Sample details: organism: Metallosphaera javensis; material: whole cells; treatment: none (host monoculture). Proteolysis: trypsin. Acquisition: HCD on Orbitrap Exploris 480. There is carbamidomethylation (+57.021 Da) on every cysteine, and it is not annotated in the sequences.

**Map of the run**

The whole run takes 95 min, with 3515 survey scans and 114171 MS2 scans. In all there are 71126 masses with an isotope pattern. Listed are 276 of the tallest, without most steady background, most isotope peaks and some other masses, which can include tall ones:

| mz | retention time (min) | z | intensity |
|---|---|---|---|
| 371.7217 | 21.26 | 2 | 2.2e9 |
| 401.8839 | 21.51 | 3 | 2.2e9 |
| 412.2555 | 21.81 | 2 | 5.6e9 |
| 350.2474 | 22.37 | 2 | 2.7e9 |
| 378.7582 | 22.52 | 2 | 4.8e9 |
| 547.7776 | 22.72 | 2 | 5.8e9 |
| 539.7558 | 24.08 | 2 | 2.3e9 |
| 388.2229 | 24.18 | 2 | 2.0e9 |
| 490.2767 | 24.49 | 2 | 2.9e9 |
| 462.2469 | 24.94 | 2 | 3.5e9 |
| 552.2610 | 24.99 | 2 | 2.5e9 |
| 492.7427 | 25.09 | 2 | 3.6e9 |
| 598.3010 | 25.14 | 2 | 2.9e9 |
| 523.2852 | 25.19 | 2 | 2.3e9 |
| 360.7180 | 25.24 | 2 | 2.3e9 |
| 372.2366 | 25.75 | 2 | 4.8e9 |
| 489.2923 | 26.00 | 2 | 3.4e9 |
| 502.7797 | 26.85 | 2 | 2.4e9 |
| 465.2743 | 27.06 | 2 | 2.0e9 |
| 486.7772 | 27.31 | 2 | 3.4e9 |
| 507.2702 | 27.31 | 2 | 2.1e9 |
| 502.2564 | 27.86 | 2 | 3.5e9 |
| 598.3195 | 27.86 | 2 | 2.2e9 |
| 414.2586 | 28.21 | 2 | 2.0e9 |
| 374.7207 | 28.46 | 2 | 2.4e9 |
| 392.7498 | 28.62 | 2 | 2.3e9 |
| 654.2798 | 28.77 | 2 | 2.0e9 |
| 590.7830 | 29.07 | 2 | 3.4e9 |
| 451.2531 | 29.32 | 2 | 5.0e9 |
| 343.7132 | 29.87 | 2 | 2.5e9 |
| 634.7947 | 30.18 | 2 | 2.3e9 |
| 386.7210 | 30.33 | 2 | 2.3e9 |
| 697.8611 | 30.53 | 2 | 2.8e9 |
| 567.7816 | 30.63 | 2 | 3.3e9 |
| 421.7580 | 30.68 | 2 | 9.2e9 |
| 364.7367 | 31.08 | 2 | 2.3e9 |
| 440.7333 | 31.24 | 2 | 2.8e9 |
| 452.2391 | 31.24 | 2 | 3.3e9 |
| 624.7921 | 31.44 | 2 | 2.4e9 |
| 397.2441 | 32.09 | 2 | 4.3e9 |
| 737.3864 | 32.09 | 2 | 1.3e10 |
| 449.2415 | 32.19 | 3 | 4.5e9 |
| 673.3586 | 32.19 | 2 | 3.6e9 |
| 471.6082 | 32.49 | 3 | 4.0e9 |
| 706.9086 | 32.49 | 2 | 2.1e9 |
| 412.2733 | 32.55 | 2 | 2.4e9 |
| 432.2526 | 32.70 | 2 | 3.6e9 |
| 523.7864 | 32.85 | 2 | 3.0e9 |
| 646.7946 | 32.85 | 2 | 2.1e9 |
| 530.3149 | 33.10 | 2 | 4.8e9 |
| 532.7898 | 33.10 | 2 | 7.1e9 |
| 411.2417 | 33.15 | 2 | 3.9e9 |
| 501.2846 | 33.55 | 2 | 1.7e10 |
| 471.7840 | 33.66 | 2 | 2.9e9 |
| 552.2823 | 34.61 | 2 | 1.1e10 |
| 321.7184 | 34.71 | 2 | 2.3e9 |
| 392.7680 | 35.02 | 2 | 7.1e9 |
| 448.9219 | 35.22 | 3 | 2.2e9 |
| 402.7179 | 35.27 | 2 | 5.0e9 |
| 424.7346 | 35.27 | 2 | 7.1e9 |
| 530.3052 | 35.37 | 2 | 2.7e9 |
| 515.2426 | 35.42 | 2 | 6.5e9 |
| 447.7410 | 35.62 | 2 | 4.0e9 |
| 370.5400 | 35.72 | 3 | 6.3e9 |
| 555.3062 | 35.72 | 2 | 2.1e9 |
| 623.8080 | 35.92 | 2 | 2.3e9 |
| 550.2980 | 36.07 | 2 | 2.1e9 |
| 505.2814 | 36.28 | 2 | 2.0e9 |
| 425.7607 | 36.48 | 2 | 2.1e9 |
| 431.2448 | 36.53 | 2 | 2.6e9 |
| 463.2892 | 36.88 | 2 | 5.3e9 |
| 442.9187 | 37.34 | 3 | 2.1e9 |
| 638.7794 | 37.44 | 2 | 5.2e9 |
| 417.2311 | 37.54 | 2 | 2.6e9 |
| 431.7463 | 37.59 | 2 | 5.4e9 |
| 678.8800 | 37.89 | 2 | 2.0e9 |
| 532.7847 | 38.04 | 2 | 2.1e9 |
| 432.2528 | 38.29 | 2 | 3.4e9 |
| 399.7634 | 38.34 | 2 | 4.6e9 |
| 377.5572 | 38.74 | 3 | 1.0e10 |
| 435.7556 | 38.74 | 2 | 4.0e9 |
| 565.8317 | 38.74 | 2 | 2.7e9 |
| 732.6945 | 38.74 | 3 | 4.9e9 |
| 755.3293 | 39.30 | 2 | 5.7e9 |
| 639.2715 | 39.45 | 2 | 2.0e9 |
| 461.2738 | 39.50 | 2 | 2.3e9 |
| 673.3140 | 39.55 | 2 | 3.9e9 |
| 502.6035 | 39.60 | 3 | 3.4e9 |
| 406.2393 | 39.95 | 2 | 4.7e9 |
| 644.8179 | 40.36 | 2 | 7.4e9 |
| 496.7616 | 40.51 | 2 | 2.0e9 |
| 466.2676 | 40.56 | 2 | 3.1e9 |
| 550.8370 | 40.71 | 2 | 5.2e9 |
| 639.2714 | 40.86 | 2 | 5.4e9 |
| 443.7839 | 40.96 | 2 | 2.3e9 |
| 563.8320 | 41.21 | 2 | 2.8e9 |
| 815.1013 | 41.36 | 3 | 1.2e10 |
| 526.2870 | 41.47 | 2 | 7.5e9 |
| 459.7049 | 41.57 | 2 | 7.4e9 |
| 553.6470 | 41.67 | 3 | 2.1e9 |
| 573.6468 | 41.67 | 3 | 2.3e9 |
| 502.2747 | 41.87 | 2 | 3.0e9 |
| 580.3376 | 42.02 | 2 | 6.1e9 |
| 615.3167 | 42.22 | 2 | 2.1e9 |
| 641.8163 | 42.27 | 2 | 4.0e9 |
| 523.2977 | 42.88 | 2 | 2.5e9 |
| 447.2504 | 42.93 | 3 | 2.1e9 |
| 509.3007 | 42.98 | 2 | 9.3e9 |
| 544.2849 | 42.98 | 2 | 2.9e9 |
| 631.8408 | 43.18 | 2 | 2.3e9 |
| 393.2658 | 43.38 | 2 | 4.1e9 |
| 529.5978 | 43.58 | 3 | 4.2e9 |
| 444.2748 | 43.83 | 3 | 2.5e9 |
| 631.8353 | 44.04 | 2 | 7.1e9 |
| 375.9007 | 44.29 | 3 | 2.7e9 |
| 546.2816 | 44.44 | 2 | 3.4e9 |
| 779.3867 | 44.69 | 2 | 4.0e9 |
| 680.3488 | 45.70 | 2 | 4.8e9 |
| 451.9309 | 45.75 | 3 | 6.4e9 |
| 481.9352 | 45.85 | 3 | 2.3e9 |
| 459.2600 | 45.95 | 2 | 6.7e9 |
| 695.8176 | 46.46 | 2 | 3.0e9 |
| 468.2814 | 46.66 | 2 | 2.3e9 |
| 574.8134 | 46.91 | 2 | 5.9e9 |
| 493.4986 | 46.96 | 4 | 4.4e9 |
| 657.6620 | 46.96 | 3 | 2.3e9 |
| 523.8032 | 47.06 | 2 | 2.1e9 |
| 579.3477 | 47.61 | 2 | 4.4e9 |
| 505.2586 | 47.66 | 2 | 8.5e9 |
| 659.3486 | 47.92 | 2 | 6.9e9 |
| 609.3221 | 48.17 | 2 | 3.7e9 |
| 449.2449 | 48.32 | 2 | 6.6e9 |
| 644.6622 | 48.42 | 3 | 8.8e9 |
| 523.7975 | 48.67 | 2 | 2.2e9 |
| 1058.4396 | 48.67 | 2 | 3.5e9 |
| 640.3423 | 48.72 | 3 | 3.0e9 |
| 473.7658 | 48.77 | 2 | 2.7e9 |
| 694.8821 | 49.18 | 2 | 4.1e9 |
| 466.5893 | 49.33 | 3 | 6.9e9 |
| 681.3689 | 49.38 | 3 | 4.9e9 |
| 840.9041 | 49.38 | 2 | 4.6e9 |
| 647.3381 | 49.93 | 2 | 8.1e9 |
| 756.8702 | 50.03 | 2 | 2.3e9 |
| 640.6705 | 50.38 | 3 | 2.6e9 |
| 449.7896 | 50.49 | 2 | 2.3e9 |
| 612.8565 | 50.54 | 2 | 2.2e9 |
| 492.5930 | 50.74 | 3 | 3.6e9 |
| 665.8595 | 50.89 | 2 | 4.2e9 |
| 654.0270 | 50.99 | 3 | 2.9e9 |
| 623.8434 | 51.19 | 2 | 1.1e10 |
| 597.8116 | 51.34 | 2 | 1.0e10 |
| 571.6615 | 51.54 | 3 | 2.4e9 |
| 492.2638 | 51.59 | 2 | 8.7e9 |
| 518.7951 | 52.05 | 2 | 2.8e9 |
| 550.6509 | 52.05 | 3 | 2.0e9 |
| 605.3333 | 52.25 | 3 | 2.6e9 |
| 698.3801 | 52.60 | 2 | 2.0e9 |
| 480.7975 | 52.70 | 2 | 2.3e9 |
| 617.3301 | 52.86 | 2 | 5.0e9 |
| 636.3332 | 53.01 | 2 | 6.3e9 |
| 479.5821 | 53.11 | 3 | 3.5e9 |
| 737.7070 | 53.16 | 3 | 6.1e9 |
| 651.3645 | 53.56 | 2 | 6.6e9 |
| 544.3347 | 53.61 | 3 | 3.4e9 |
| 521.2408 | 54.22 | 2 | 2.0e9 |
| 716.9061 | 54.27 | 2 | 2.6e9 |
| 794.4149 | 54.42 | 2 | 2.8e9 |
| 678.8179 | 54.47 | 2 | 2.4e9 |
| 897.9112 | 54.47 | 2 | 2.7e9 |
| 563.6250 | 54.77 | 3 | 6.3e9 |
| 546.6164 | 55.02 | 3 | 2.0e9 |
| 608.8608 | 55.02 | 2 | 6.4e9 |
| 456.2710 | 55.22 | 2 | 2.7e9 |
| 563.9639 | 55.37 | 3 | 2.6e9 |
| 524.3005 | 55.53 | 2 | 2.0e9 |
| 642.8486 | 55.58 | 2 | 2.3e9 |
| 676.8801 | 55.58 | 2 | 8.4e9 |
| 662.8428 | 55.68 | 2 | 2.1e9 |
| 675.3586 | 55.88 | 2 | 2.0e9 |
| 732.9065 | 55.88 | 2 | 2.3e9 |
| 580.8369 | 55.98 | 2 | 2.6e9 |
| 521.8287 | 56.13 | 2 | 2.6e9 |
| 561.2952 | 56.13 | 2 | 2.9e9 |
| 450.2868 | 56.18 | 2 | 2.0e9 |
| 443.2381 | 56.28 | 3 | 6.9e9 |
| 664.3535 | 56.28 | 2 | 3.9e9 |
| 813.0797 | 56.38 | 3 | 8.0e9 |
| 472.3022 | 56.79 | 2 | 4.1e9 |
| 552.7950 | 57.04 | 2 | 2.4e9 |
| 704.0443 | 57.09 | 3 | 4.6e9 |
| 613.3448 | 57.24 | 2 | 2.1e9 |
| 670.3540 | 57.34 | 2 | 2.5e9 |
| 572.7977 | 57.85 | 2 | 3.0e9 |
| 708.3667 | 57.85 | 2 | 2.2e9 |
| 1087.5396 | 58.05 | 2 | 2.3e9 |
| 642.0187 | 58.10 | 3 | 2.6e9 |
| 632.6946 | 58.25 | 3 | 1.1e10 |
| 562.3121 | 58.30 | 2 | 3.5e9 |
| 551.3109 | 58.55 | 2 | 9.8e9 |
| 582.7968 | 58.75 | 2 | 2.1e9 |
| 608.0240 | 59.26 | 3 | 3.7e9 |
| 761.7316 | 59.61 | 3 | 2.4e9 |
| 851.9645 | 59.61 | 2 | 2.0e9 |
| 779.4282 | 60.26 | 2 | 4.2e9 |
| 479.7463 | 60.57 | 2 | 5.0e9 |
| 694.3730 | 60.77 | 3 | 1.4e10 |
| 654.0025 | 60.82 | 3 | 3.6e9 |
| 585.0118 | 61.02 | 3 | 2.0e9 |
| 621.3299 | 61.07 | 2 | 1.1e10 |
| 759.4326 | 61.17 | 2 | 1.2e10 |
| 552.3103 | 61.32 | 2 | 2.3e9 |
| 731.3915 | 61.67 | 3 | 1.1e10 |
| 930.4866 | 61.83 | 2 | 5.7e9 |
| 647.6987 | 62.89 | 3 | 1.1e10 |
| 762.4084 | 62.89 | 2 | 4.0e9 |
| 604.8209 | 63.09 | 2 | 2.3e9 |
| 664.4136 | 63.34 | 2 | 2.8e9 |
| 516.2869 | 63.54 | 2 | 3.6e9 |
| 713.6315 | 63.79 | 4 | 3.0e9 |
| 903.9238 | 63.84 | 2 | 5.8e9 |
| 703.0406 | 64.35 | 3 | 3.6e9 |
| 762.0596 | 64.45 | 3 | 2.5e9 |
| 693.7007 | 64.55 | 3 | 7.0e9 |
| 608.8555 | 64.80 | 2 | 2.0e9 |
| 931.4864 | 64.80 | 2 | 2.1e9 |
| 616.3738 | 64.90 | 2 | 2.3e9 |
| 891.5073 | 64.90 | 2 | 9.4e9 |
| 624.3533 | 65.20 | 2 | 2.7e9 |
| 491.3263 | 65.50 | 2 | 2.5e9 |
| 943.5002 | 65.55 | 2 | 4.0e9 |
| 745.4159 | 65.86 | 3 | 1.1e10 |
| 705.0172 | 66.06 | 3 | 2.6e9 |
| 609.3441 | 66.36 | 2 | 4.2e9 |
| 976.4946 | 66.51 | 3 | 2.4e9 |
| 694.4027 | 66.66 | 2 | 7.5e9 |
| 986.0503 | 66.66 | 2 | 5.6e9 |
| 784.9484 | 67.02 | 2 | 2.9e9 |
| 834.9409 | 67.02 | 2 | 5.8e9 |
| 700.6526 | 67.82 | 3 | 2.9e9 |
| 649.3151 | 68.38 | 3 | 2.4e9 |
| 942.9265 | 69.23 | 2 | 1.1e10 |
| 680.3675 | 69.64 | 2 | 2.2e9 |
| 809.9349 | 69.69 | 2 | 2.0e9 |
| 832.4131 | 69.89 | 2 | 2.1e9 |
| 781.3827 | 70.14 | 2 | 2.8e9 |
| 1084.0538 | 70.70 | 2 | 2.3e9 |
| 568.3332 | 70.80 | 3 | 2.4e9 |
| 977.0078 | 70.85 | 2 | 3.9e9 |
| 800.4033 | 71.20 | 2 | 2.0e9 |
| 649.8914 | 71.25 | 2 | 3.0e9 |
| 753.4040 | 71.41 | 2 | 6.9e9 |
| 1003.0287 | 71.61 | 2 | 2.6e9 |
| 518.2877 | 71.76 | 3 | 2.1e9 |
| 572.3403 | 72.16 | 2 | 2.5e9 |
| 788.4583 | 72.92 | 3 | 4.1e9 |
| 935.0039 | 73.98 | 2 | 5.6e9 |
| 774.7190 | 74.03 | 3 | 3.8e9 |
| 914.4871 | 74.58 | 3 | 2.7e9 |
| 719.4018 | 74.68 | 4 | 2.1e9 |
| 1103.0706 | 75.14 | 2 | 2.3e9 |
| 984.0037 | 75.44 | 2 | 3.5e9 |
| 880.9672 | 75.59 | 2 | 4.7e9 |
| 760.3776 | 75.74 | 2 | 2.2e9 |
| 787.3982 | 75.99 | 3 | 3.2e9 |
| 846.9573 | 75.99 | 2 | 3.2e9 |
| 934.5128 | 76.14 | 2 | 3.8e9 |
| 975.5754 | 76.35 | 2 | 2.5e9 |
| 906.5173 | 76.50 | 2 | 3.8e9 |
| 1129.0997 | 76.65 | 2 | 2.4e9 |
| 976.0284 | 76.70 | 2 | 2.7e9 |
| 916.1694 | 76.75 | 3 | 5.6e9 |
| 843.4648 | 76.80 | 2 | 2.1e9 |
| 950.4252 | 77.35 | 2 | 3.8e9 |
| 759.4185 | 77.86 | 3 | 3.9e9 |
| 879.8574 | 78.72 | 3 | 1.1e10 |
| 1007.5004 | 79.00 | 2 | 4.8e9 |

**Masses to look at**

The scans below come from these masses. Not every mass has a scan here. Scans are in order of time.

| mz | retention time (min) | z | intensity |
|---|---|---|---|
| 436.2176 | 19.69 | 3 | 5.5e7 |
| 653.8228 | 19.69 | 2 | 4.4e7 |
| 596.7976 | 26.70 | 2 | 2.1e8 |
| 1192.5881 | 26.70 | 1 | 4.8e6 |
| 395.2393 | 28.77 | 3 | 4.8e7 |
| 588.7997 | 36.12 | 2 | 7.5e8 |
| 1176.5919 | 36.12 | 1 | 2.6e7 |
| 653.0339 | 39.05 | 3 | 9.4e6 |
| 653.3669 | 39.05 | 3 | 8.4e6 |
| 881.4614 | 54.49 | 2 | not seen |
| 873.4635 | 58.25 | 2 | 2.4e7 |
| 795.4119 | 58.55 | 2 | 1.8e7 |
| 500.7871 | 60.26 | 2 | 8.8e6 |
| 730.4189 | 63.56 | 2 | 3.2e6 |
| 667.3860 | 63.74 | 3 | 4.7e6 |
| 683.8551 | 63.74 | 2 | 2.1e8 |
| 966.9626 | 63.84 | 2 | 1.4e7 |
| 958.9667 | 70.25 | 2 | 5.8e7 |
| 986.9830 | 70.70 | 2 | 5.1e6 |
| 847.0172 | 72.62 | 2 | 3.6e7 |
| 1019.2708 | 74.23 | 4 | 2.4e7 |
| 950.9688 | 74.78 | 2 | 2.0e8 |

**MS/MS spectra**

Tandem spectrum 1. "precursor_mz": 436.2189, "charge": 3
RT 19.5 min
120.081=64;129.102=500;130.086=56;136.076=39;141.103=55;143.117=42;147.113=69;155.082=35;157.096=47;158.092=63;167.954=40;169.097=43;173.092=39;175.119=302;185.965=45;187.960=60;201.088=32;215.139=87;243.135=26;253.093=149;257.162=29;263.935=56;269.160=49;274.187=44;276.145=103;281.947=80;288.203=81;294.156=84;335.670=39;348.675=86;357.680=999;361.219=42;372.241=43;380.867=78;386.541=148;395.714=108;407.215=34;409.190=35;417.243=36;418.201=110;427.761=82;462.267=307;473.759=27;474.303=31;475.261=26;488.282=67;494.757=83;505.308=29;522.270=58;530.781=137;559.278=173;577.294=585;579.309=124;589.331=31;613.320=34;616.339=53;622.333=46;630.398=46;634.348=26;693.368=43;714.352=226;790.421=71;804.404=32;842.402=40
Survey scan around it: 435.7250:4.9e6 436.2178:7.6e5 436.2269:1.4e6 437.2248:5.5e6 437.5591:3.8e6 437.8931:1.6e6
Identified fragments: 129.102 -> y1-H2O+; 395.714 -> y7++; 790.421 -> y7+; 147.113 -> y1+; 120.081 -> imm F; 130.086 -> y1-NH3+; 622.333 -> y5+; 693.368 -> y6+; 173.092 -> a2+; 201.088 -> b2+; 475.261 -> y4+
Sequence: EAASSAPAFGDRK
Match probability: 90%

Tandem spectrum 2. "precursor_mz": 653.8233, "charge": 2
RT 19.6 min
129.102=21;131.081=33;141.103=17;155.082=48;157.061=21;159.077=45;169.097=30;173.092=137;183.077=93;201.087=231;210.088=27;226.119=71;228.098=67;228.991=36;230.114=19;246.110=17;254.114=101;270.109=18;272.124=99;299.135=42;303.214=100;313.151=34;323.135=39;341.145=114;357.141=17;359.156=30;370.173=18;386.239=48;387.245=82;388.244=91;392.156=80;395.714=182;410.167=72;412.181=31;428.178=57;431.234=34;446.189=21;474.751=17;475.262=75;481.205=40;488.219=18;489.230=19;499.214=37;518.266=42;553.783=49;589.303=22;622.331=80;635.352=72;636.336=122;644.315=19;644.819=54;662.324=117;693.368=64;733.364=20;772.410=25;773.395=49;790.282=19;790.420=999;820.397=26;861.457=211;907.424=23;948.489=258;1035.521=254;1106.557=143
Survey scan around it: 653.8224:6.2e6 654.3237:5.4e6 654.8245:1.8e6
The same neutral mass as scan 1, in a different charge state and at about the same time. Shared peaks include scan 1's b2+, y4+, y5+, y6+, y7+ and y7++.
Identified fragments: 790.420 -> y7+; 948.489 -> y9+; 1035.521 -> y10+; 201.087 -> b2+; 861.457 -> y8+; 395.714 -> y7++; 1106.557 -> y11+; 173.092 -> a2+; 341.145 -> b4-H2O+; 254.114 -> b3-H2O+; 303.214 -> y2+; 272.124 -> b3+; 183.077 -> b2-H2O+; 622.331 -> y5+; 475.262 -> y4+; 228.098 -> int ASS-H2O; 693.368 -> y6+; 428.178 -> b5-H2O+; 644.819 -> p-H2O++; 773.395 -> y7-NH3+; 553.783 -> y11++; 159.077 -> int AS; 518.266 -> y10++; 499.214 -> b6-H2O+; 431.234 -> y8++; 131.081 -> int AS-CO; 359.156 -> b4+; 169.097 -> int AP; 772.410 -> y7-H2O+; 589.303 -> y12++; 129.102 -> y1-H2O+; 446.189 -> b5+; 644.315 -> int PAFGDR; 230.114 -> int AAS; 246.110 -> int ASS; 474.751 -> y9++; 141.103 -> int AP-CO
Sequence: EAASSAPAFGDRK
Match probability: 99%

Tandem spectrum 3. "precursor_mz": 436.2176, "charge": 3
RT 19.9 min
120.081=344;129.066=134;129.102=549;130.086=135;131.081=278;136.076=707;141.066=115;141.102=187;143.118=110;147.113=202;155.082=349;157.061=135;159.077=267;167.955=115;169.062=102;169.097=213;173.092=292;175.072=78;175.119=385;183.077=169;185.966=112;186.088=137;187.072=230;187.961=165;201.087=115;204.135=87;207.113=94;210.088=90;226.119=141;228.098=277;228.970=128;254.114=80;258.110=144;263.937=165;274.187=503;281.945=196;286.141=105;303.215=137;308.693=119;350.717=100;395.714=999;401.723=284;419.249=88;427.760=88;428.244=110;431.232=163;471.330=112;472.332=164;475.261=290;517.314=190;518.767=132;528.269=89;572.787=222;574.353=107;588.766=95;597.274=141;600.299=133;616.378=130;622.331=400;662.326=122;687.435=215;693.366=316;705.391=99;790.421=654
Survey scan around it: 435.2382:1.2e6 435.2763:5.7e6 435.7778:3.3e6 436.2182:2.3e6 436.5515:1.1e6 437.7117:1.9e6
Same neutral mass as scan 2, in a different charge state and at about the same time. The peaks in common include scan 2's b2+, y2+, y4+, y5+, y6+, y7+, y7++ and y8++.
Identified fragments: 395.714 -> y7++; 790.421 -> y7+; 129.102 -> y1-H2O+; 622.331 -> y5+; 120.081 -> imm F; 693.366 -> y6+; 173.092 -> a2+; 475.261 -> y4+; 147.113 -> y1+; 183.077 -> b2-H2O+; 431.232 -> y8++; 303.215 -> y2+; 130.086 -> y1-NH3+; 201.087 -> b2+; 254.114 -> b3-H2O+
Sequence: EAASSAPAFGDRK
Match probability: 99%

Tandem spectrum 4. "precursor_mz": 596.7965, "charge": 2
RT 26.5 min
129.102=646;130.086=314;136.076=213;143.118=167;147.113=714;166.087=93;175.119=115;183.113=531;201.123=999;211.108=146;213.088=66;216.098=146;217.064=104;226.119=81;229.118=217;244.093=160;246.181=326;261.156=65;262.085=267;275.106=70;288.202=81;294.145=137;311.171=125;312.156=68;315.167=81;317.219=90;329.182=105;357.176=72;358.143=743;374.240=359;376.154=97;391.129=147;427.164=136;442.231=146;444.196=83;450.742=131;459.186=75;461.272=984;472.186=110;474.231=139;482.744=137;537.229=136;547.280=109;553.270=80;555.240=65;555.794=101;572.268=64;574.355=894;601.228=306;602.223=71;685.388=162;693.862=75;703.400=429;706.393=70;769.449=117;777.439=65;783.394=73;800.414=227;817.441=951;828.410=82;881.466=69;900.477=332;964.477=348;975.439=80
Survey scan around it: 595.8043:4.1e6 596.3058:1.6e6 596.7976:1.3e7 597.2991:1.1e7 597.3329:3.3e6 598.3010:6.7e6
Identified fragments: 201.123 -> a2+; 461.272 -> y5+; 817.441 -> y8+; 574.355 -> y6+; 358.143 -> b3-H2O+; 147.113 -> y1+; 129.102 -> y1-H2O+; 703.400 -> y7+; 374.240 -> y4+; 964.477 -> y9+; 900.477 -> y9-CH4SO+; 246.181 -> y2+; 130.086 -> y1-NH3+; 601.228 -> b5-H2O+; 262.085 -> int M(ox)N; 800.414 -> y8-NH3+; 229.118 -> b2+; 685.388 -> y7-H2O+; 244.093 -> int NE; 391.129 -> int M(ox)NE; 216.098 -> int SGA; 211.108 -> b2-H2O+; 474.231 -> y9-NH3++; 482.744 -> y9++; 450.742 -> y9-CH4SO++; 472.186 -> b4-H2O+; 329.182 -> int ISGA; 376.154 -> b3+; 317.219 -> y3+; 315.167 -> int SGAV; 357.176 -> int NEI; 312.156 -> b3-CH4SO+; 555.240 -> b5-CH4SO+
Sequence: EVM(ox)NEISGAVK
Match probability: 99%

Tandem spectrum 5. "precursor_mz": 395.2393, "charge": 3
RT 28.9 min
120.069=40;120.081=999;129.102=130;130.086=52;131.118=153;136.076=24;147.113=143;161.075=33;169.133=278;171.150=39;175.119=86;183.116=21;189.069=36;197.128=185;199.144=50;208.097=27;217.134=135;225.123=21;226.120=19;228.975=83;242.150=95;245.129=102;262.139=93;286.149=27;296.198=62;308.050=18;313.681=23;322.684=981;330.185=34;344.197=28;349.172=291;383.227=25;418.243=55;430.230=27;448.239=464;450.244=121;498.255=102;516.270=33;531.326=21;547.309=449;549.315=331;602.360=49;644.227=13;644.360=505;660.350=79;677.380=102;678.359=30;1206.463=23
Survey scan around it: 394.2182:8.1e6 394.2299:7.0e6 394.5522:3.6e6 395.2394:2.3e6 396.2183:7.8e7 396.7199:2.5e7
Identified fragments: no assignments
Sequence: unassigned

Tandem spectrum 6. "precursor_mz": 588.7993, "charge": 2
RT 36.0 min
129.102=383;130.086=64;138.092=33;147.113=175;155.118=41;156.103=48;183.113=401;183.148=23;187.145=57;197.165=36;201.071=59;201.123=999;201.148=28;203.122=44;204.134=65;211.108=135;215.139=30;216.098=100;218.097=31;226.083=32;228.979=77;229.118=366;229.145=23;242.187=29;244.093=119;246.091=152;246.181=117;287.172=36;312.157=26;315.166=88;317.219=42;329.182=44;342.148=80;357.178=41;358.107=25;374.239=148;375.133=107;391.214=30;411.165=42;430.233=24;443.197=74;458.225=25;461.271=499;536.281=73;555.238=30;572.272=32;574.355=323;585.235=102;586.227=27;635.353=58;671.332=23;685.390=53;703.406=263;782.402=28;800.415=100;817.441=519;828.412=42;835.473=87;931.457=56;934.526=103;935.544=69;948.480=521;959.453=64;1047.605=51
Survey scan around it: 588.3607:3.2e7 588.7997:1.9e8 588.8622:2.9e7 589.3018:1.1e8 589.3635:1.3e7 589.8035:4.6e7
Relative to scan 4, the neutral mass is about 15.99 Da lighter. Recurring here: scan 4's b2+, y1+, y2+, y3+, y4+, y5+, y6+ and y8+. Moved by the same mass: that scan's y9+ to 948.480.
Identified fragments: 201.123 -> a2+; 948.480 -> y9+; 817.441 -> y8+; 461.271 -> y5+; 129.102 -> y1-H2O+; 229.118 -> b2+; 574.355 -> y6+; 147.113 -> y1+; 246.091 -> int MN; 374.239 -> y4+; 211.108 -> b2-H2O+; 244.093 -> int NE; 246.181 -> y2+; 375.133 -> int MNE; 585.235 -> b5-H2O+; 800.415 -> y8-NH3+; 216.098 -> int SGA; 315.166 -> int SGAV; 342.148 -> b3-H2O+; 130.086 -> y1-NH3+; 931.457 -> y9-NH3+; 685.390 -> y7-H2O+; 329.182 -> int ISGA; 317.219 -> y3+; 357.178 -> int NEI; 226.083 -> int NE-H2O; 218.097 -> int MN-CO
Sequence: EVMNEISGAVK
Match probability: 99%

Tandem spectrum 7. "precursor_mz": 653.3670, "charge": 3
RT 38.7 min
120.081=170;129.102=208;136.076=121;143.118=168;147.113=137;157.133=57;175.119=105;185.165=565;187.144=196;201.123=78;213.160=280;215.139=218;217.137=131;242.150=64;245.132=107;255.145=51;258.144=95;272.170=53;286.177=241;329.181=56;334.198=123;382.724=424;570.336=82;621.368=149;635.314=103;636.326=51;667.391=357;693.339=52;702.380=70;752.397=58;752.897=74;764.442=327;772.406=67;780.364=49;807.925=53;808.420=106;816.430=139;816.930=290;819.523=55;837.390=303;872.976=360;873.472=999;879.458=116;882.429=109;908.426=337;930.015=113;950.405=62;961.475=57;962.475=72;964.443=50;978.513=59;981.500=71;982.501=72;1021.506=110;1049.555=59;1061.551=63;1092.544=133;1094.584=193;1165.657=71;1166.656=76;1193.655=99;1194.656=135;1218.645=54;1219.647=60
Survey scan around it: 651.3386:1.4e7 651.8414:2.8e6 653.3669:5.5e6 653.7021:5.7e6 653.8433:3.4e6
Identified fragments: 873.472 -> y15++ isotope; 185.165 -> a2+; 382.724 -> y7++; 872.976 -> y15++; 667.391 -> y6+; 764.442 -> y7+; 816.930 -> y14++ isotope; 213.160 -> b2+; 1094.584 -> b9+; 816.430 -> y14++; 1194.656 -> b10+ isotope; 334.198 -> y6++; 808.420 -> y14-NH3++ isotope; 175.119 -> y1+; 1193.655 -> b10+; 570.336 -> y5+; 1166.656 -> a10+ isotope; 752.897 -> y13++ isotope; 1165.657 -> a10+; 1219.647 -> y11+ isotope; 752.397 -> y13++; 1218.645 -> y11+; 807.925 -> y14-NH3++; 272.170 -> y2+; 255.145 -> y2-NH3+
Sequence: VIIQERPEEVPPGQIPR picked at isotope +1
Match probability: 99%

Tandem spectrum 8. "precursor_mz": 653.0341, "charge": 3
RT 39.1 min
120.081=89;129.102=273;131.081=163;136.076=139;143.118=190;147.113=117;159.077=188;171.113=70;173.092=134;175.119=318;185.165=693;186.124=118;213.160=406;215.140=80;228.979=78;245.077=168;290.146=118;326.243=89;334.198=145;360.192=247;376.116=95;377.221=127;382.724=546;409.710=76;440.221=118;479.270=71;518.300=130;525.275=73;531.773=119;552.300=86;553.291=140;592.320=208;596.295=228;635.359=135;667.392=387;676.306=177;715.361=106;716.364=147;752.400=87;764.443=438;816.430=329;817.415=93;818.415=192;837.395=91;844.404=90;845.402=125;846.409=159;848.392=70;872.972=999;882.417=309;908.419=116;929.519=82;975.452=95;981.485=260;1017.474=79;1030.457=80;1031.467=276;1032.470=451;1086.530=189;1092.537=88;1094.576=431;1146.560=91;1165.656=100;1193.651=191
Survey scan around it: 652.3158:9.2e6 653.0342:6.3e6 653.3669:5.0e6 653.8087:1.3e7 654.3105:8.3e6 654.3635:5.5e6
Identified fragments: 872.972 -> y15++; 185.165 -> a2+; 382.724 -> y7++; 764.443 -> y7+; 1094.576 -> b9+; 213.160 -> b2+; 667.392 -> y6+; 816.430 -> y14++; 175.119 -> y1+; 1193.651 -> b10+; 334.198 -> y6++; 1165.656 -> a10+; 326.243 -> b3+; 752.400 -> y13++; 552.300 -> y10-H2O++; 929.519 -> y16++
Sequence: VIIQERPEEVPPGQIPR
Match probability: 99%

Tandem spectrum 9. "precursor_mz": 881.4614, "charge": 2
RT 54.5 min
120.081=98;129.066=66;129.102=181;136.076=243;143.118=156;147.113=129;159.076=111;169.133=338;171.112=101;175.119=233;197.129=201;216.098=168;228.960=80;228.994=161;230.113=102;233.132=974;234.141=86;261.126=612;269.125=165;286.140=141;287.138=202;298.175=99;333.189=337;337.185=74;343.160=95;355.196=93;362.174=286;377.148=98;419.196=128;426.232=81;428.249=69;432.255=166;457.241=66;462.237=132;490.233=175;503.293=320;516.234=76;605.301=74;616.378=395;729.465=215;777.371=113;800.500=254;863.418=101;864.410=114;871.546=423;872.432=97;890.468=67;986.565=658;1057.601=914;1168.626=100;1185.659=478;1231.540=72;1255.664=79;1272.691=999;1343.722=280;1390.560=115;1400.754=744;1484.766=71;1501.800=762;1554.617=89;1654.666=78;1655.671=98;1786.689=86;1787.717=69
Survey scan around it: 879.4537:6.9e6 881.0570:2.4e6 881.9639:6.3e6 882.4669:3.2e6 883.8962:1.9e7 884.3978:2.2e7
Identified fragments: 1272.691 -> y13+; 233.132 -> a2+; 1057.601 -> y11+; 1501.800 -> y16+; 1400.754 -> y15+; 986.565 -> y10+; 261.126 -> b2+; 1185.659 -> y12+; 871.546 -> y9+; 616.378 -> y6+; 333.189 -> y3+; 503.293 -> y5+; 362.174 -> b3+; 1343.722 -> y14+; 800.500 -> y8+; 175.119 -> y1+; 729.465 -> y7+; 197.129 -> b2-CH4SO+; 490.233 -> b5+; 216.098 -> int SQ; 432.255 -> y4+; 143.118 -> int AV-CO; 462.237 -> a5+; 419.196 -> b4+; 159.076 -> int TG; 230.113 -> int TGA; 171.112 -> int AV; 1168.626 -> y12-NH3+; 298.175 -> b3-CH4SO+; 355.196 -> b4-CH4SO+; 426.232 -> b5-CH4SO+; 1255.664 -> y13-NH3+; 1484.766 -> y16-NH3+; 129.066 -> int GA
Sequence: M(ox)ITGASQADAAILAVSAR
Match probability: 99%

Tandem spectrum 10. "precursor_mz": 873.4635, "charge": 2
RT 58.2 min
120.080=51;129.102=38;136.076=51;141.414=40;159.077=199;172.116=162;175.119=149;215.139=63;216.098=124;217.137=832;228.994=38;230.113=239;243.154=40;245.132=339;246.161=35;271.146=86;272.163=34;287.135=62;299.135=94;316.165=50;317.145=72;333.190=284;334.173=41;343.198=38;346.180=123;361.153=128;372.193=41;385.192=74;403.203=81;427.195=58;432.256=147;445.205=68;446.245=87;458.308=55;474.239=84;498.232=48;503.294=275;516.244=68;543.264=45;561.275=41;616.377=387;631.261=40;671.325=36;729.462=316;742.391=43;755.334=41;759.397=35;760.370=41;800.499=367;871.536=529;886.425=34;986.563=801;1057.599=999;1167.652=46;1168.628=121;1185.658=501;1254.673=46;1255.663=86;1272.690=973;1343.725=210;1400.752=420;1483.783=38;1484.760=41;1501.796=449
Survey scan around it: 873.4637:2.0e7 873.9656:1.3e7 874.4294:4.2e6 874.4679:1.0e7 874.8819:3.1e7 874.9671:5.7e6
Relative to scan 9, the neutral mass is about 16.00 Da lighter. Shared peaks include that scan's y9+, y10+, y11+, y12+, y13+, y14+, y15+ and y16+. Shifted by that mass: scan 9's b2+ to 245.132, b3+ to 346.180, b4+ to 403.203, b5+ to 474.239.
Identified fragments: 1057.599 -> y11+; 1272.690 -> y13+; 217.137 -> a2+; 986.563 -> y10+; 871.536 -> y9+; 1185.658 -> y12+; 1501.796 -> y16+; 1400.752 -> y15+; 616.377 -> y6+; 800.499 -> y8+; 245.132 -> b2+; 729.462 -> y7+; 333.190 -> y3+; 503.294 -> y5+; 230.113 -> int TGA; 1343.725 -> y14+; 159.077 -> int TG; 175.119 -> y1+; 432.256 -> y4+; 216.098 -> int SQ; 346.180 -> b3+; 1168.628 -> y12-NH3+; 446.245 -> a5+; 1255.663 -> y13-NH3+; 474.239 -> b5+; 403.203 -> b4+; 385.192 -> b4-H2O+; 317.145 -> int TGAS; 215.139 -> int IT; 287.135 -> int ASQ; 316.165 -> y3-NH3+; 1254.673 -> y13-H2O+; 1167.652 -> y12-H2O+; 543.264 -> b6-H2O+; 742.391 -> y16-H2O++; 1484.760 -> y16-NH3+; 561.275 -> b6+; 760.370 -> b8+; 343.198 -> int ITGA; 1483.783 -> y16-H2O+; 671.325 -> b7-H2O+
Sequence: MITGASQADAAILAVSAR
Match probability: 99%

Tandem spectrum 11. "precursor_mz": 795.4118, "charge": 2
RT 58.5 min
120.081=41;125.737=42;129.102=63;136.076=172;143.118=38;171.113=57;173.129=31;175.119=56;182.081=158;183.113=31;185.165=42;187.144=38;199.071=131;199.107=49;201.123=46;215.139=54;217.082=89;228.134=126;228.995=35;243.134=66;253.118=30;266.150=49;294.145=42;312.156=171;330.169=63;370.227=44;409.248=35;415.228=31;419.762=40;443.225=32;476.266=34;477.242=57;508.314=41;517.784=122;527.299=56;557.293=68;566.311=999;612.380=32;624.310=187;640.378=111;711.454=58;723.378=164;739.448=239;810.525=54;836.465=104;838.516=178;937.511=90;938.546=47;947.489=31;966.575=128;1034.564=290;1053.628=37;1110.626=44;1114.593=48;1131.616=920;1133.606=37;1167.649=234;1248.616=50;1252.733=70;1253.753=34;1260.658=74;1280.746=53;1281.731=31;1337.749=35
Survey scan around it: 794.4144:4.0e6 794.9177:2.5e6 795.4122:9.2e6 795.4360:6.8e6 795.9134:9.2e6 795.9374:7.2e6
Identified fragments: 566.311 -> y10++; 1131.616 -> y10+; 1034.564 -> y9+; 624.310 -> y5+; 312.156 -> b3-H2O+; 723.378 -> y6+; 199.071 -> b2-H2O+; 517.784 -> y9++; 836.465 -> y7+; 937.511 -> y8+; 217.082 -> b2+; 1260.658 -> y11+; 243.134 -> int LE; 330.169 -> b3+; 477.242 -> y4+; 171.113 -> int PT-CO; 175.119 -> y1+; 215.139 -> int TL; 199.107 -> int PT; 1114.593 -> y10-NH3+; 201.123 -> int SL; 508.314 -> int PPTLV; 120.081 -> imm F; 187.144 -> int TL-CO; 183.113 -> int SL-H2O; 173.129 -> int SL-CO
Sequence: ESLEPPTLVFTNSR
Match probability: 99%

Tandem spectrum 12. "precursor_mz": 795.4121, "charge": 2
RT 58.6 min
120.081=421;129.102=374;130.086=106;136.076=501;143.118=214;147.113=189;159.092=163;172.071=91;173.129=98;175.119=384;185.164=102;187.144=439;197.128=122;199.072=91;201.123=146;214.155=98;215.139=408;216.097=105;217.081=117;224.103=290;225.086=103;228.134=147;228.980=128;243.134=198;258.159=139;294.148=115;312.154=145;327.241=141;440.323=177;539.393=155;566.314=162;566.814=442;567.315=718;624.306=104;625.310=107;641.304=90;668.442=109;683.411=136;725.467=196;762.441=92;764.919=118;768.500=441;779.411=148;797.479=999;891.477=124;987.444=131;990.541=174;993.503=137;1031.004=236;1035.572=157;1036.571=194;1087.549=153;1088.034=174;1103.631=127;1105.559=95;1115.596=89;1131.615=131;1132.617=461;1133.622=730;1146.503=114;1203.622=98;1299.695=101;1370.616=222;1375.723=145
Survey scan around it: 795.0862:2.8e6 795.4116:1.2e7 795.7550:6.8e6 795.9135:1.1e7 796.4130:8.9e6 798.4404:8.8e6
The same precursor as scan 11 and at about the same time. The peaks in common include that scan's b2+, y1+, y5+, y10+ and y10++.
Identified fragments: 120.081 -> imm F; 175.119 -> y1+; 566.314 -> y10++; 312.154 -> b3-H2O+; 1131.615 -> y10+; 217.081 -> b2+; 624.306 -> y5+; 199.072 -> b2-H2O+
Sequence: ESLEPPTLVFTNSR
Match probability: 90%

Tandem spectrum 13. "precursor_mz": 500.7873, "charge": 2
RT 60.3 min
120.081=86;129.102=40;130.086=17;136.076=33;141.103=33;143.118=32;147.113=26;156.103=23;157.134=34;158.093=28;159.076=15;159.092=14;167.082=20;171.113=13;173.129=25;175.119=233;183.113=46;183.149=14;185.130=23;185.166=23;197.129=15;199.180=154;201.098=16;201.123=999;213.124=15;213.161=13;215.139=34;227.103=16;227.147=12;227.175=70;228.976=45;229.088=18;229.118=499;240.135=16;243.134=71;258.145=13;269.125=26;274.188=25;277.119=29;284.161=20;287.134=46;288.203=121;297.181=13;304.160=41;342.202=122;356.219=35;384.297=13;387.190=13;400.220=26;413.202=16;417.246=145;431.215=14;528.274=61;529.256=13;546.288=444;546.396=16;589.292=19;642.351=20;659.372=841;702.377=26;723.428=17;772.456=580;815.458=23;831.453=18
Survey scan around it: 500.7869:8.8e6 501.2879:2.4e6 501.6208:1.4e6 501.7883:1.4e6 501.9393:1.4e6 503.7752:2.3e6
Identified fragments: 201.123 -> a2+; 659.372 -> y5+; 772.456 -> y6+; 229.118 -> b2+; 546.288 -> y4+; 175.119 -> y1+; 199.180 -> int IL-CO; 417.246 -> y3+; 342.202 -> b3+; 288.203 -> y2+; 243.134 -> int LE; 227.175 -> int IL; 528.274 -> y4-H2O+; 356.219 -> int ILE; 215.139 -> int LE-CO; 158.093 -> y1-NH3+; 400.220 -> y3-NH3+; 642.351 -> y5-NH3+; 529.256 -> y4-NH3+
Sequence: LDILEEIR
Match probability: 95%

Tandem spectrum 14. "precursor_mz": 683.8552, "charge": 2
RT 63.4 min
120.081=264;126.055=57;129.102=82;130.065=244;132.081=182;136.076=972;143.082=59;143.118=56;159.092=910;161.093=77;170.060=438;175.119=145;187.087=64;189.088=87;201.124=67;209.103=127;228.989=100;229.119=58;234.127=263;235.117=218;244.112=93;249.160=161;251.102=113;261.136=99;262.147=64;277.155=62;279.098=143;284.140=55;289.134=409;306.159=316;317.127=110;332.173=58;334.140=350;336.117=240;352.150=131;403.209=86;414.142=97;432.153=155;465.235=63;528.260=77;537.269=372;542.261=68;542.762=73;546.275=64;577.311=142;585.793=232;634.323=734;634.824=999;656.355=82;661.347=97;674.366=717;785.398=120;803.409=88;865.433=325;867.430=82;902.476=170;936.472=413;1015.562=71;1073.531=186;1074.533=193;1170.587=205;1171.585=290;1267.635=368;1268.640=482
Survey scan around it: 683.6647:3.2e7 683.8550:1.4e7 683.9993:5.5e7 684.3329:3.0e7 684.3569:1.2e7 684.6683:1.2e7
Identified fragments: 136.076 -> imm Y; 159.092 -> imm W; 674.366 -> y5+; 334.140 -> b3-H2O+; 120.081 -> imm F; 1074.533 -> b9+ isotope; 1073.531 -> b9+; 902.476 -> y7+; 577.311 -> y4+; 352.150 -> b3+; 785.398 -> y6-H2O+; 803.409 -> y6+; 189.088 -> b2+; 129.102 -> y1-H2O+; 161.093 -> a2+; 528.260 -> int PPWF; 1015.562 -> y8+; 465.235 -> b4+; 277.155 -> y2-NH3+
Sequence: STYIVEPPWFK
Match probability: 99%
Probable co-eluting peptide: WFDYGIPPHAGFGMGLQR/3 at m/z 683.66, with 175.119 -> y1+; 661.347 -> y6+; 865.433 -> y8+; 936.472 -> y9+; 1170.587 -> y11+; 1267.635 -> y12+

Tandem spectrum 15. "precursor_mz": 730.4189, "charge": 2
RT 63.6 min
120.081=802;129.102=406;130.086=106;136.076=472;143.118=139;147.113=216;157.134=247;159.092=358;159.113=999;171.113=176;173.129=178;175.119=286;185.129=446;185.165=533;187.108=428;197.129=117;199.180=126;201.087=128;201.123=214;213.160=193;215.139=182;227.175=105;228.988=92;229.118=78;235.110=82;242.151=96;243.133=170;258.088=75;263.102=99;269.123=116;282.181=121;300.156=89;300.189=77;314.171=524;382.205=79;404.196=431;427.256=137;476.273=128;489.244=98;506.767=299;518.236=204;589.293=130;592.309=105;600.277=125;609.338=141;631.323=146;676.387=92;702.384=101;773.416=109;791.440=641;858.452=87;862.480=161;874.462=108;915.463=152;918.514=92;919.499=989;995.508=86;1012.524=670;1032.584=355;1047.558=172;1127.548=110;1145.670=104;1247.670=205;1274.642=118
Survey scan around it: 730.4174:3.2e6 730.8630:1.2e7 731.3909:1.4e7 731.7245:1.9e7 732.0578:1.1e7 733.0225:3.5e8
Identified fragments: 185.165 -> a2+; 129.102 -> y1-H2O+; 147.113 -> y1+; 1247.670 -> y11+; 213.160 -> b2+; 1047.558 -> y9+; 476.273 -> y4+; 282.181 -> b3-H2O+; 130.086 -> y1-NH3+; 918.514 -> y8+; 676.387 -> y6+; 300.189 -> b3+
Sequence: VISIEEITVTVEK
Match probability: 90%
Probable co-eluting peptide: IGEILGLHEDQLTALSTPER/3 at m/z 731.39, with 171.113 -> b2+; 175.119 -> y1+; 300.156 -> b3+; 589.293 -> y5+; 773.416 -> y7+; 874.462 -> y8+

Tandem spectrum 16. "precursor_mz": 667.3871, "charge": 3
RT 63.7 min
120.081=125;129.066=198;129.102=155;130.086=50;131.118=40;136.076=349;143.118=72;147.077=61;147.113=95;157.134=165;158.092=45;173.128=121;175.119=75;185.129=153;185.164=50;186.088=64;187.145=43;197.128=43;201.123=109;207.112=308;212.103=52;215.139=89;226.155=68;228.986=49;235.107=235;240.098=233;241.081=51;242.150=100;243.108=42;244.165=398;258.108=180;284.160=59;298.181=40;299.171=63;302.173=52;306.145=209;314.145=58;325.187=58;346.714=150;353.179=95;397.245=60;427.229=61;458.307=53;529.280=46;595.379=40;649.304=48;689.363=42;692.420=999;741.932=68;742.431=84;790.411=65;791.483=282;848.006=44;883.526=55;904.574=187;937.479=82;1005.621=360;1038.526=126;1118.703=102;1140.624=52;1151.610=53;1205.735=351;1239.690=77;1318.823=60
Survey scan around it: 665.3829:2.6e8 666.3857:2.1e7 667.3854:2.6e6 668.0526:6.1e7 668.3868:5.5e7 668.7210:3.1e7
Identified fragments: 244.165 -> y2+; 136.076 -> imm Y; 207.112 -> a2+; 235.107 -> b2+; 306.145 -> b3+; 129.102 -> y1-H2O+; 242.150 -> int ALG; 147.113 -> y1+; 742.431 -> y15++ isotope; 226.155 -> y2-H2O+; 741.932 -> y15++; 299.171 -> int ALGG; 883.526 -> y18++; 130.086 -> y1-NH3+; 848.006 -> y17++
Sequence: AYALVSALGGK(me)VDLGVEVPK
Match probability: 20%
Close rivals: AYALVSALGGKVD(me)LGVEVPK (prob. 10%); AYALVSALGGKVDLGVE(me)VPK (prob. 5%)

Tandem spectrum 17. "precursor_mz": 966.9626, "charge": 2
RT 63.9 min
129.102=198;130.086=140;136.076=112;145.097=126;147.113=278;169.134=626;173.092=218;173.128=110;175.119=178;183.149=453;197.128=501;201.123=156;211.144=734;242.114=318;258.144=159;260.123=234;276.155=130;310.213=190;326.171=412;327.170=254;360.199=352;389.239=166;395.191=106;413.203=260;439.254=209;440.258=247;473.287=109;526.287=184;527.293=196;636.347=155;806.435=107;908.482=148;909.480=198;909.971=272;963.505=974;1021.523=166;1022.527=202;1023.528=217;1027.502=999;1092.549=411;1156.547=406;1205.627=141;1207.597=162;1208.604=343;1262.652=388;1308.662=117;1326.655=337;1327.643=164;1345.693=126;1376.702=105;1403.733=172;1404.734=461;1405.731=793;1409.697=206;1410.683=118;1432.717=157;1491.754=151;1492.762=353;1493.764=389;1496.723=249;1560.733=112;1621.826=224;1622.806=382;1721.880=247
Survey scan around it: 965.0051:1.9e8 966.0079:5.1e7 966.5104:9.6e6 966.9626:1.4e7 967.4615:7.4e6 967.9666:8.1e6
Identified fragments: 1027.502 -> y9+; 963.505 -> y9-CH4SO+; 1092.549 -> y10-CH4SO+; 1156.547 -> y10+; 1262.652 -> y12-CH4SO+; 360.199 -> y4+; 1326.655 -> y12+; 242.114 -> b3-H2O+; 1496.723 -> y14-CH4SO+; 260.123 -> b3+; 173.092 -> b2+; 1409.697 -> y13-CH4SO+; 175.119 -> y1+; 636.347 -> y6+; 1205.627 -> y11-CH4SO+; 145.097 -> a2+; 1560.733 -> y14+; 136.076 -> imm Y; 473.287 -> y5+
Sequence: TASISM(ox)GLEPFM(ox)YIGGAR
Match probability: 99%

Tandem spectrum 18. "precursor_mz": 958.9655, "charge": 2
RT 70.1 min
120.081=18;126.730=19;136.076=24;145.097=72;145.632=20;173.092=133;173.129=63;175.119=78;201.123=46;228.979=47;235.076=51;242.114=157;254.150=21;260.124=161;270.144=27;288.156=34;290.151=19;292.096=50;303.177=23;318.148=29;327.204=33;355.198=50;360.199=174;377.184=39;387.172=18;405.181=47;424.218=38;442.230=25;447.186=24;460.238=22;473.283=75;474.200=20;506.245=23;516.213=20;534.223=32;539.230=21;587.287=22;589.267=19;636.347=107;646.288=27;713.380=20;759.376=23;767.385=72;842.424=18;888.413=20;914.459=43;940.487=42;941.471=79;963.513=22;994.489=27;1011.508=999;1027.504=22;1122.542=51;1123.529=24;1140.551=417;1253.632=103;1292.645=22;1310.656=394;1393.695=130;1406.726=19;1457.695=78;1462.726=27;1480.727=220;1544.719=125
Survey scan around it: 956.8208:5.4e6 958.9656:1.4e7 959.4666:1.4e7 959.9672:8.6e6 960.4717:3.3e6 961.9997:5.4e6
Relative to scan 17, this peptide measures about 15.99 Da lighter. Recurring here: scan 17's b2+, b3+, y1+, y4+, y5+ and y6+. Shifted by that mass: that scan's y9+ to 1011.508, y10+ to 1140.551, y12+ to 1310.656, y14+ to 1544.719.
Identified fragments: 1011.508 -> y9+; 1140.551 -> y10+; 1310.656 -> y12+; 1480.727 -> y14-CH4SO+; 360.199 -> y4+; 260.124 -> b3+; 242.114 -> b3-H2O+; 173.092 -> b2+; 1393.695 -> y13-CH4SO+; 1544.719 -> y14+; 636.347 -> y6+; 1253.632 -> y11+; 1457.695 -> y13+; 175.119 -> y1+; 473.283 -> y5+; 767.385 -> y7+; 145.097 -> a2+; 173.129 -> int SI-CO; 1122.542 -> y10-H2O+; 235.076 -> int SM(ox); 355.198 -> b4-H2O+; 292.096 -> int SM(ox)G; 405.181 -> int ISM(ox)G; 201.123 -> int SI; 914.459 -> y8+; 288.156 -> int SIS; 318.148 -> int M(ox)GL; 994.489 -> y9-NH3+; 270.144 -> int SIS-H2O; 646.288 -> b7-H2O+; 442.230 -> b5-H2O+; 1123.529 -> y10-NH3+; 136.076 -> imm Y; 303.177 -> y3+; 759.376 -> b8-H2O+; 1292.645 -> y12-H2O+; 460.238 -> b5+; 539.230 -> int PFMY; 888.413 -> b9-H2O+; 713.380 -> b8-CH4SO+; 589.267 -> b6-H2O+; 120.081 -> imm F; 842.424 -> b9-CH4SO+
Sequence: TASISM(ox)GLEPFMYIGGAR
Match probability: 99%

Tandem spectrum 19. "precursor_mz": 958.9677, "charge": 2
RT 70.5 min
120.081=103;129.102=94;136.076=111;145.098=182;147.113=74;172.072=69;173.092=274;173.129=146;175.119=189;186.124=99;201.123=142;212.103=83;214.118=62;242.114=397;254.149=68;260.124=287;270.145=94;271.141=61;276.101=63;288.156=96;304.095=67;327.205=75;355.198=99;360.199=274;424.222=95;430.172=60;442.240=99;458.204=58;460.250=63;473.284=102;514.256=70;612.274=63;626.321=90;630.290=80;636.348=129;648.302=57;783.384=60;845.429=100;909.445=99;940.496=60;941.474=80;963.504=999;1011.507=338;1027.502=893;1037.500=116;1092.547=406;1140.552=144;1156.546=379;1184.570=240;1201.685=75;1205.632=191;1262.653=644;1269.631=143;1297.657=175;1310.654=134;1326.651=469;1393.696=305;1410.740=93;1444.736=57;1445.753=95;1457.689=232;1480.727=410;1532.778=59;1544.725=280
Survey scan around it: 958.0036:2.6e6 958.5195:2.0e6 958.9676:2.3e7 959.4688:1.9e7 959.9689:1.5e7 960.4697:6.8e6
The same precursor as scan 18 and at about the same time. A modification may sit on another residue here, which would move the fragments between the two sites. Shared peaks include scan 18's b2+, b3+, y1+, y4+, y5+, y6+, y13+ and y14+.
Identified fragments: 963.504 -> y9-CH4SO+; 1027.502 -> y9+; 1262.653 -> y12-CH4SO+; 1326.651 -> y12+; 1480.727 -> y14-CH4SO+; 1092.547 -> y10-CH4SO+; 242.114 -> b3-H2O+; 1156.546 -> y10+; 1393.696 -> y13-CH4SO+; 260.124 -> b3+; 1544.725 -> y14+; 173.092 -> b2+; 360.199 -> y4+; 1457.689 -> y13+; 1205.632 -> y11-CH4SO+; 175.119 -> y1+; 145.098 -> a2+; 173.129 -> int SI-CO; 1269.631 -> y11+; 201.123 -> int SI; 636.348 -> y6+; 136.076 -> imm Y; 120.081 -> imm F; 473.284 -> y5+; 355.198 -> b4-H2O+; 288.156 -> int SIS; 270.145 -> int SIS-H2O; 630.290 -> b7-H2O+; 514.256 -> y9++; 276.101 -> int SMG; 783.384 -> y7+; 648.302 -> b7+
Sequence: TASISMGLEPFM(ox)YIGGAR
Match probability: 99%

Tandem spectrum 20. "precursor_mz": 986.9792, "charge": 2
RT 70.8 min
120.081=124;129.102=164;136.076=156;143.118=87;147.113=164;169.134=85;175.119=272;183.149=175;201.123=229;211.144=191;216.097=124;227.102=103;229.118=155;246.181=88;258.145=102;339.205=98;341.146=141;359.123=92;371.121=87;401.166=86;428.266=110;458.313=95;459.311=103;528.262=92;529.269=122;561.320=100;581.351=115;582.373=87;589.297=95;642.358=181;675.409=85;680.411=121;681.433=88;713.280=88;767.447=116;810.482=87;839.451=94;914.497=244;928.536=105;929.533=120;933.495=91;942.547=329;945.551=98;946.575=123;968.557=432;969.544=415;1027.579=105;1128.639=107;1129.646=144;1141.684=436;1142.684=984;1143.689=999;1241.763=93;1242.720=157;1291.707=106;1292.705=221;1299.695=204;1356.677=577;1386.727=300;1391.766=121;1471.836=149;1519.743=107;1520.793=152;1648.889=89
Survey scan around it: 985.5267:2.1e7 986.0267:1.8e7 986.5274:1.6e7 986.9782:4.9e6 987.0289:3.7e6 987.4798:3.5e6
Identified fragments: 1356.677 -> y10+; 175.119 -> y1+; 211.144 -> b2+; 183.149 -> a2+; 136.076 -> imm Y; 120.081 -> imm F; 1519.743 -> y11+; 933.495 -> y7+
Sequence: LPENYPYYFFVEHVR
Match probability: 60%

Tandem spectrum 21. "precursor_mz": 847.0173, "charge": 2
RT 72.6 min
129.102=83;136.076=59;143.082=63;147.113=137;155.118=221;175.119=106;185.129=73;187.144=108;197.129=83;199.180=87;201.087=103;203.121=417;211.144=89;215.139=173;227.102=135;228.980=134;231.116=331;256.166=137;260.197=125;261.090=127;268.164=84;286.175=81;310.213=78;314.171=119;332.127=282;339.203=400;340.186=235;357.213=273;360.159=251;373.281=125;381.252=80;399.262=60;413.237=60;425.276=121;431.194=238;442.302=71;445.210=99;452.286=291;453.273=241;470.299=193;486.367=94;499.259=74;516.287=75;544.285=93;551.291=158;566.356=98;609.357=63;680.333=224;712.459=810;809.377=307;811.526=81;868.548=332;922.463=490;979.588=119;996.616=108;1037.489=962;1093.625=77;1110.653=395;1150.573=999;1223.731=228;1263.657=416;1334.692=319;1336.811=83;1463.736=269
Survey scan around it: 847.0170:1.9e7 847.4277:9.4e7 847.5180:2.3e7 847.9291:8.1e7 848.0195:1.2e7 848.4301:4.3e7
Identified fragments: 712.459 -> y6+; 339.203 -> b4-H2O+; 1110.653 -> y10+; 868.548 -> y8+; 452.286 -> b5-H2O+; 357.213 -> b4+; 453.273 -> int PEII; 340.186 -> int PEI; 1223.731 -> y11+; 470.299 -> b5+; 147.113 -> y1+; 256.166 -> b3+; 373.281 -> y3+; 260.197 -> y2+; 979.588 -> y9-NH3+; 996.616 -> y9+; 566.356 -> int PEIII; 486.367 -> y4+; 268.164 -> int ALT-H2O; 129.102 -> y1-H2O+; 1336.811 -> y12+; 811.526 -> y7+; 286.175 -> int ALT; 1093.625 -> y10-NH3+; 442.302 -> a5+; 143.082 -> b2+; 399.262 -> int ALTL
Sequence: AALTLLNQGVPEIIIK
Match probability: 99%

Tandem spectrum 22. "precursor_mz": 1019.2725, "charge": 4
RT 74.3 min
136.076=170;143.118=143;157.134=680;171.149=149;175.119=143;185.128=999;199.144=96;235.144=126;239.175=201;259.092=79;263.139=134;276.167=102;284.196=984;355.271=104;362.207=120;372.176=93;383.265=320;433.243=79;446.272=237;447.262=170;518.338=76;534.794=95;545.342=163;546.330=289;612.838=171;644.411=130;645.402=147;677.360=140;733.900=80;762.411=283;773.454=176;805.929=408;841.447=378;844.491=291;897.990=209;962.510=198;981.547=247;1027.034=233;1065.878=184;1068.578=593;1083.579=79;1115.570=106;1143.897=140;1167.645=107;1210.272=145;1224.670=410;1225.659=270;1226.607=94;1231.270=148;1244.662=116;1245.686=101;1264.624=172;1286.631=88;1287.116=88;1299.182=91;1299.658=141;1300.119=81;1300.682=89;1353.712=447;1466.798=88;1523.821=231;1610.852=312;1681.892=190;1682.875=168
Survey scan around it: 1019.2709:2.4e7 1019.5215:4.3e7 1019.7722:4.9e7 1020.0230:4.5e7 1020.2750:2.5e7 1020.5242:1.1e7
Identified fragments: 185.128 -> b2+; 284.196 -> b3+; 157.134 -> a2+; 1068.578 -> y10+; 1353.712 -> y13+; 1224.670 -> y12+; 383.265 -> b4+; 844.491 -> y8+; 546.330 -> b5+; 981.547 -> y9+; 446.272 -> y4+; 773.454 -> y7+; 612.838 -> y12++; 136.076 -> imm Y; 545.342 -> y5+; 171.149 -> int VV-CO; 1231.270 -> y35+++; 645.402 -> b6+; 1210.272 -> b35+++; 175.119 -> y1+; 677.360 -> y13++; 1143.897 -> y33+++; 263.139 -> int VY; 644.411 -> y6+; 235.144 -> int VY-CO; 362.207 -> int VVY; 1167.645 -> y11+; 355.271 -> a4+; 276.167 -> y2+; 199.144 -> int VV; 534.794 -> y10++; 372.176 -> int LEE; 1466.798 -> y14+; 733.900 -> y14++; 259.092 -> int EE; 518.338 -> a5+
Sequence: ALVVYVSMPEKTEGGTDTLEELASSIEGVSHAEVVGITR
Match probability: 90%

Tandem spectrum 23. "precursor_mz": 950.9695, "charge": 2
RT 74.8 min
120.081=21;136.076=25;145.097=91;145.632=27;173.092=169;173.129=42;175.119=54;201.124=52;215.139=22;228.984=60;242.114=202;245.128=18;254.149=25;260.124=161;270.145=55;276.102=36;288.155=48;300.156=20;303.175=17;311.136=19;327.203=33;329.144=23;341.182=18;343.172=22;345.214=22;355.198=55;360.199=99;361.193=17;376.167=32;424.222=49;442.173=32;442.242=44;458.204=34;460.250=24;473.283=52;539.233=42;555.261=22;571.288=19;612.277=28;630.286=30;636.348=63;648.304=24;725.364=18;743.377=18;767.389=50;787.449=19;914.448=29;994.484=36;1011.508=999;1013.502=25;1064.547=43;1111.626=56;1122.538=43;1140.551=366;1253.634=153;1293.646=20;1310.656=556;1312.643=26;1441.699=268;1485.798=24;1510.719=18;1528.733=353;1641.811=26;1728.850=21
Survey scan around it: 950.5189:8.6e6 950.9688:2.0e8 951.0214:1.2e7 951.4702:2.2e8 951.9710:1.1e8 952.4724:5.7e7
Against scan 18, this peptide measures about 15.99 Da lighter. The peaks in common include scan 18's y5+, y6+, y7+, y8+, y9+, y10+, y11+ and y12+. Shifted by that mass: scan 18's y13+ to 1441.699, y14+ to 1528.733.
Identified fragments: 1011.508 -> y9+; 1310.656 -> y12+; 1140.551 -> y10+; 1528.733 -> y14+; 1441.699 -> y13+; 242.114 -> b3-H2O+; 173.092 -> b2+; 260.124 -> b3+; 1253.634 -> y11+; 360.199 -> y4+; 145.097 -> a2+; 636.348 -> y6+; 355.198 -> b4-H2O+; 270.145 -> int SIS-H2O; 175.119 -> y1+; 473.283 -> y5+; 201.124 -> int SI; 767.389 -> y7+; 288.155 -> int SIS; 1122.538 -> y10-H2O+; 173.129 -> int SI-CO; 539.233 -> int PFMY; 276.102 -> int SMG; 994.484 -> y9-NH3+; 376.167 -> int PFM; 630.286 -> b7-H2O+; 914.448 -> y8+; 1641.811 -> y15+; 136.076 -> imm Y; 648.304 -> b7+; 343.172 -> y4-NH3+; 555.261 -> int FMYI; 1728.850 -> y16+; 120.081 -> imm F; 300.156 -> int GLE; 245.128 -> int PF; 743.377 -> b8-H2O+; 1510.719 -> y14-H2O+; 303.175 -> y3+
Sequence: TASISMGLEPFMYIGGAR
Match probability: 99%

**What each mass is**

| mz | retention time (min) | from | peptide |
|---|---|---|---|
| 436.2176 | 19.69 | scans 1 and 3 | EAASSAPAFGDRK |
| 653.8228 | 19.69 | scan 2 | EAASSAPAFGDRK |
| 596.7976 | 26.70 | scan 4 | EVM(ox)NEISGAVK |
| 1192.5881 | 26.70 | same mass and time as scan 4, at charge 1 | EVM(ox)NEISGAVK |
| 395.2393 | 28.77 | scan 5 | unknown |
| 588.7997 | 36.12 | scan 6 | EVMNEISGAVK |
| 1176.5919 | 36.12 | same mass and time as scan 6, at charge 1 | EVMNEISGAVK |
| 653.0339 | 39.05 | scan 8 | VIIQERPEEVPPGQIPR |
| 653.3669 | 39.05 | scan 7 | VIIQERPEEVPPGQIPR picked at isotope +1 |
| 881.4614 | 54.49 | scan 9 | M(ox)ITGASQADAAILAVSAR |
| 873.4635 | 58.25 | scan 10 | MITGASQADAAILAVSAR |
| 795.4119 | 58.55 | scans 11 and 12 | ESLEPPTLVFTNSR |
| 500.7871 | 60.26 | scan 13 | LDILEEIR |
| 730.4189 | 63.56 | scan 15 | VISIEEITVTVEK |
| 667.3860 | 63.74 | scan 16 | AYALVSALGGK(me)VDLGVEVPK (only a guess) |
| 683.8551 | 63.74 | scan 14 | STYIVEPPWFK |
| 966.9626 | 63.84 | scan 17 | TASISM(ox)GLEPFM(ox)YIGGAR |
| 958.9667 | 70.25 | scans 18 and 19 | TASISM(ox)GLEPFMYIGGAR |
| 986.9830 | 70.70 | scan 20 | LPENYPYYFFVEHVR (uncertain) |
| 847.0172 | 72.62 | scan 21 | AALTLLNQGVPEIIIK |
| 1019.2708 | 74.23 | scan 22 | ALVVYVSMPEKTEGGTDTLEELASSIEGVSHAEVVGITR |
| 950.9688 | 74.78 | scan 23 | TASISMGLEPFMYIGGAR |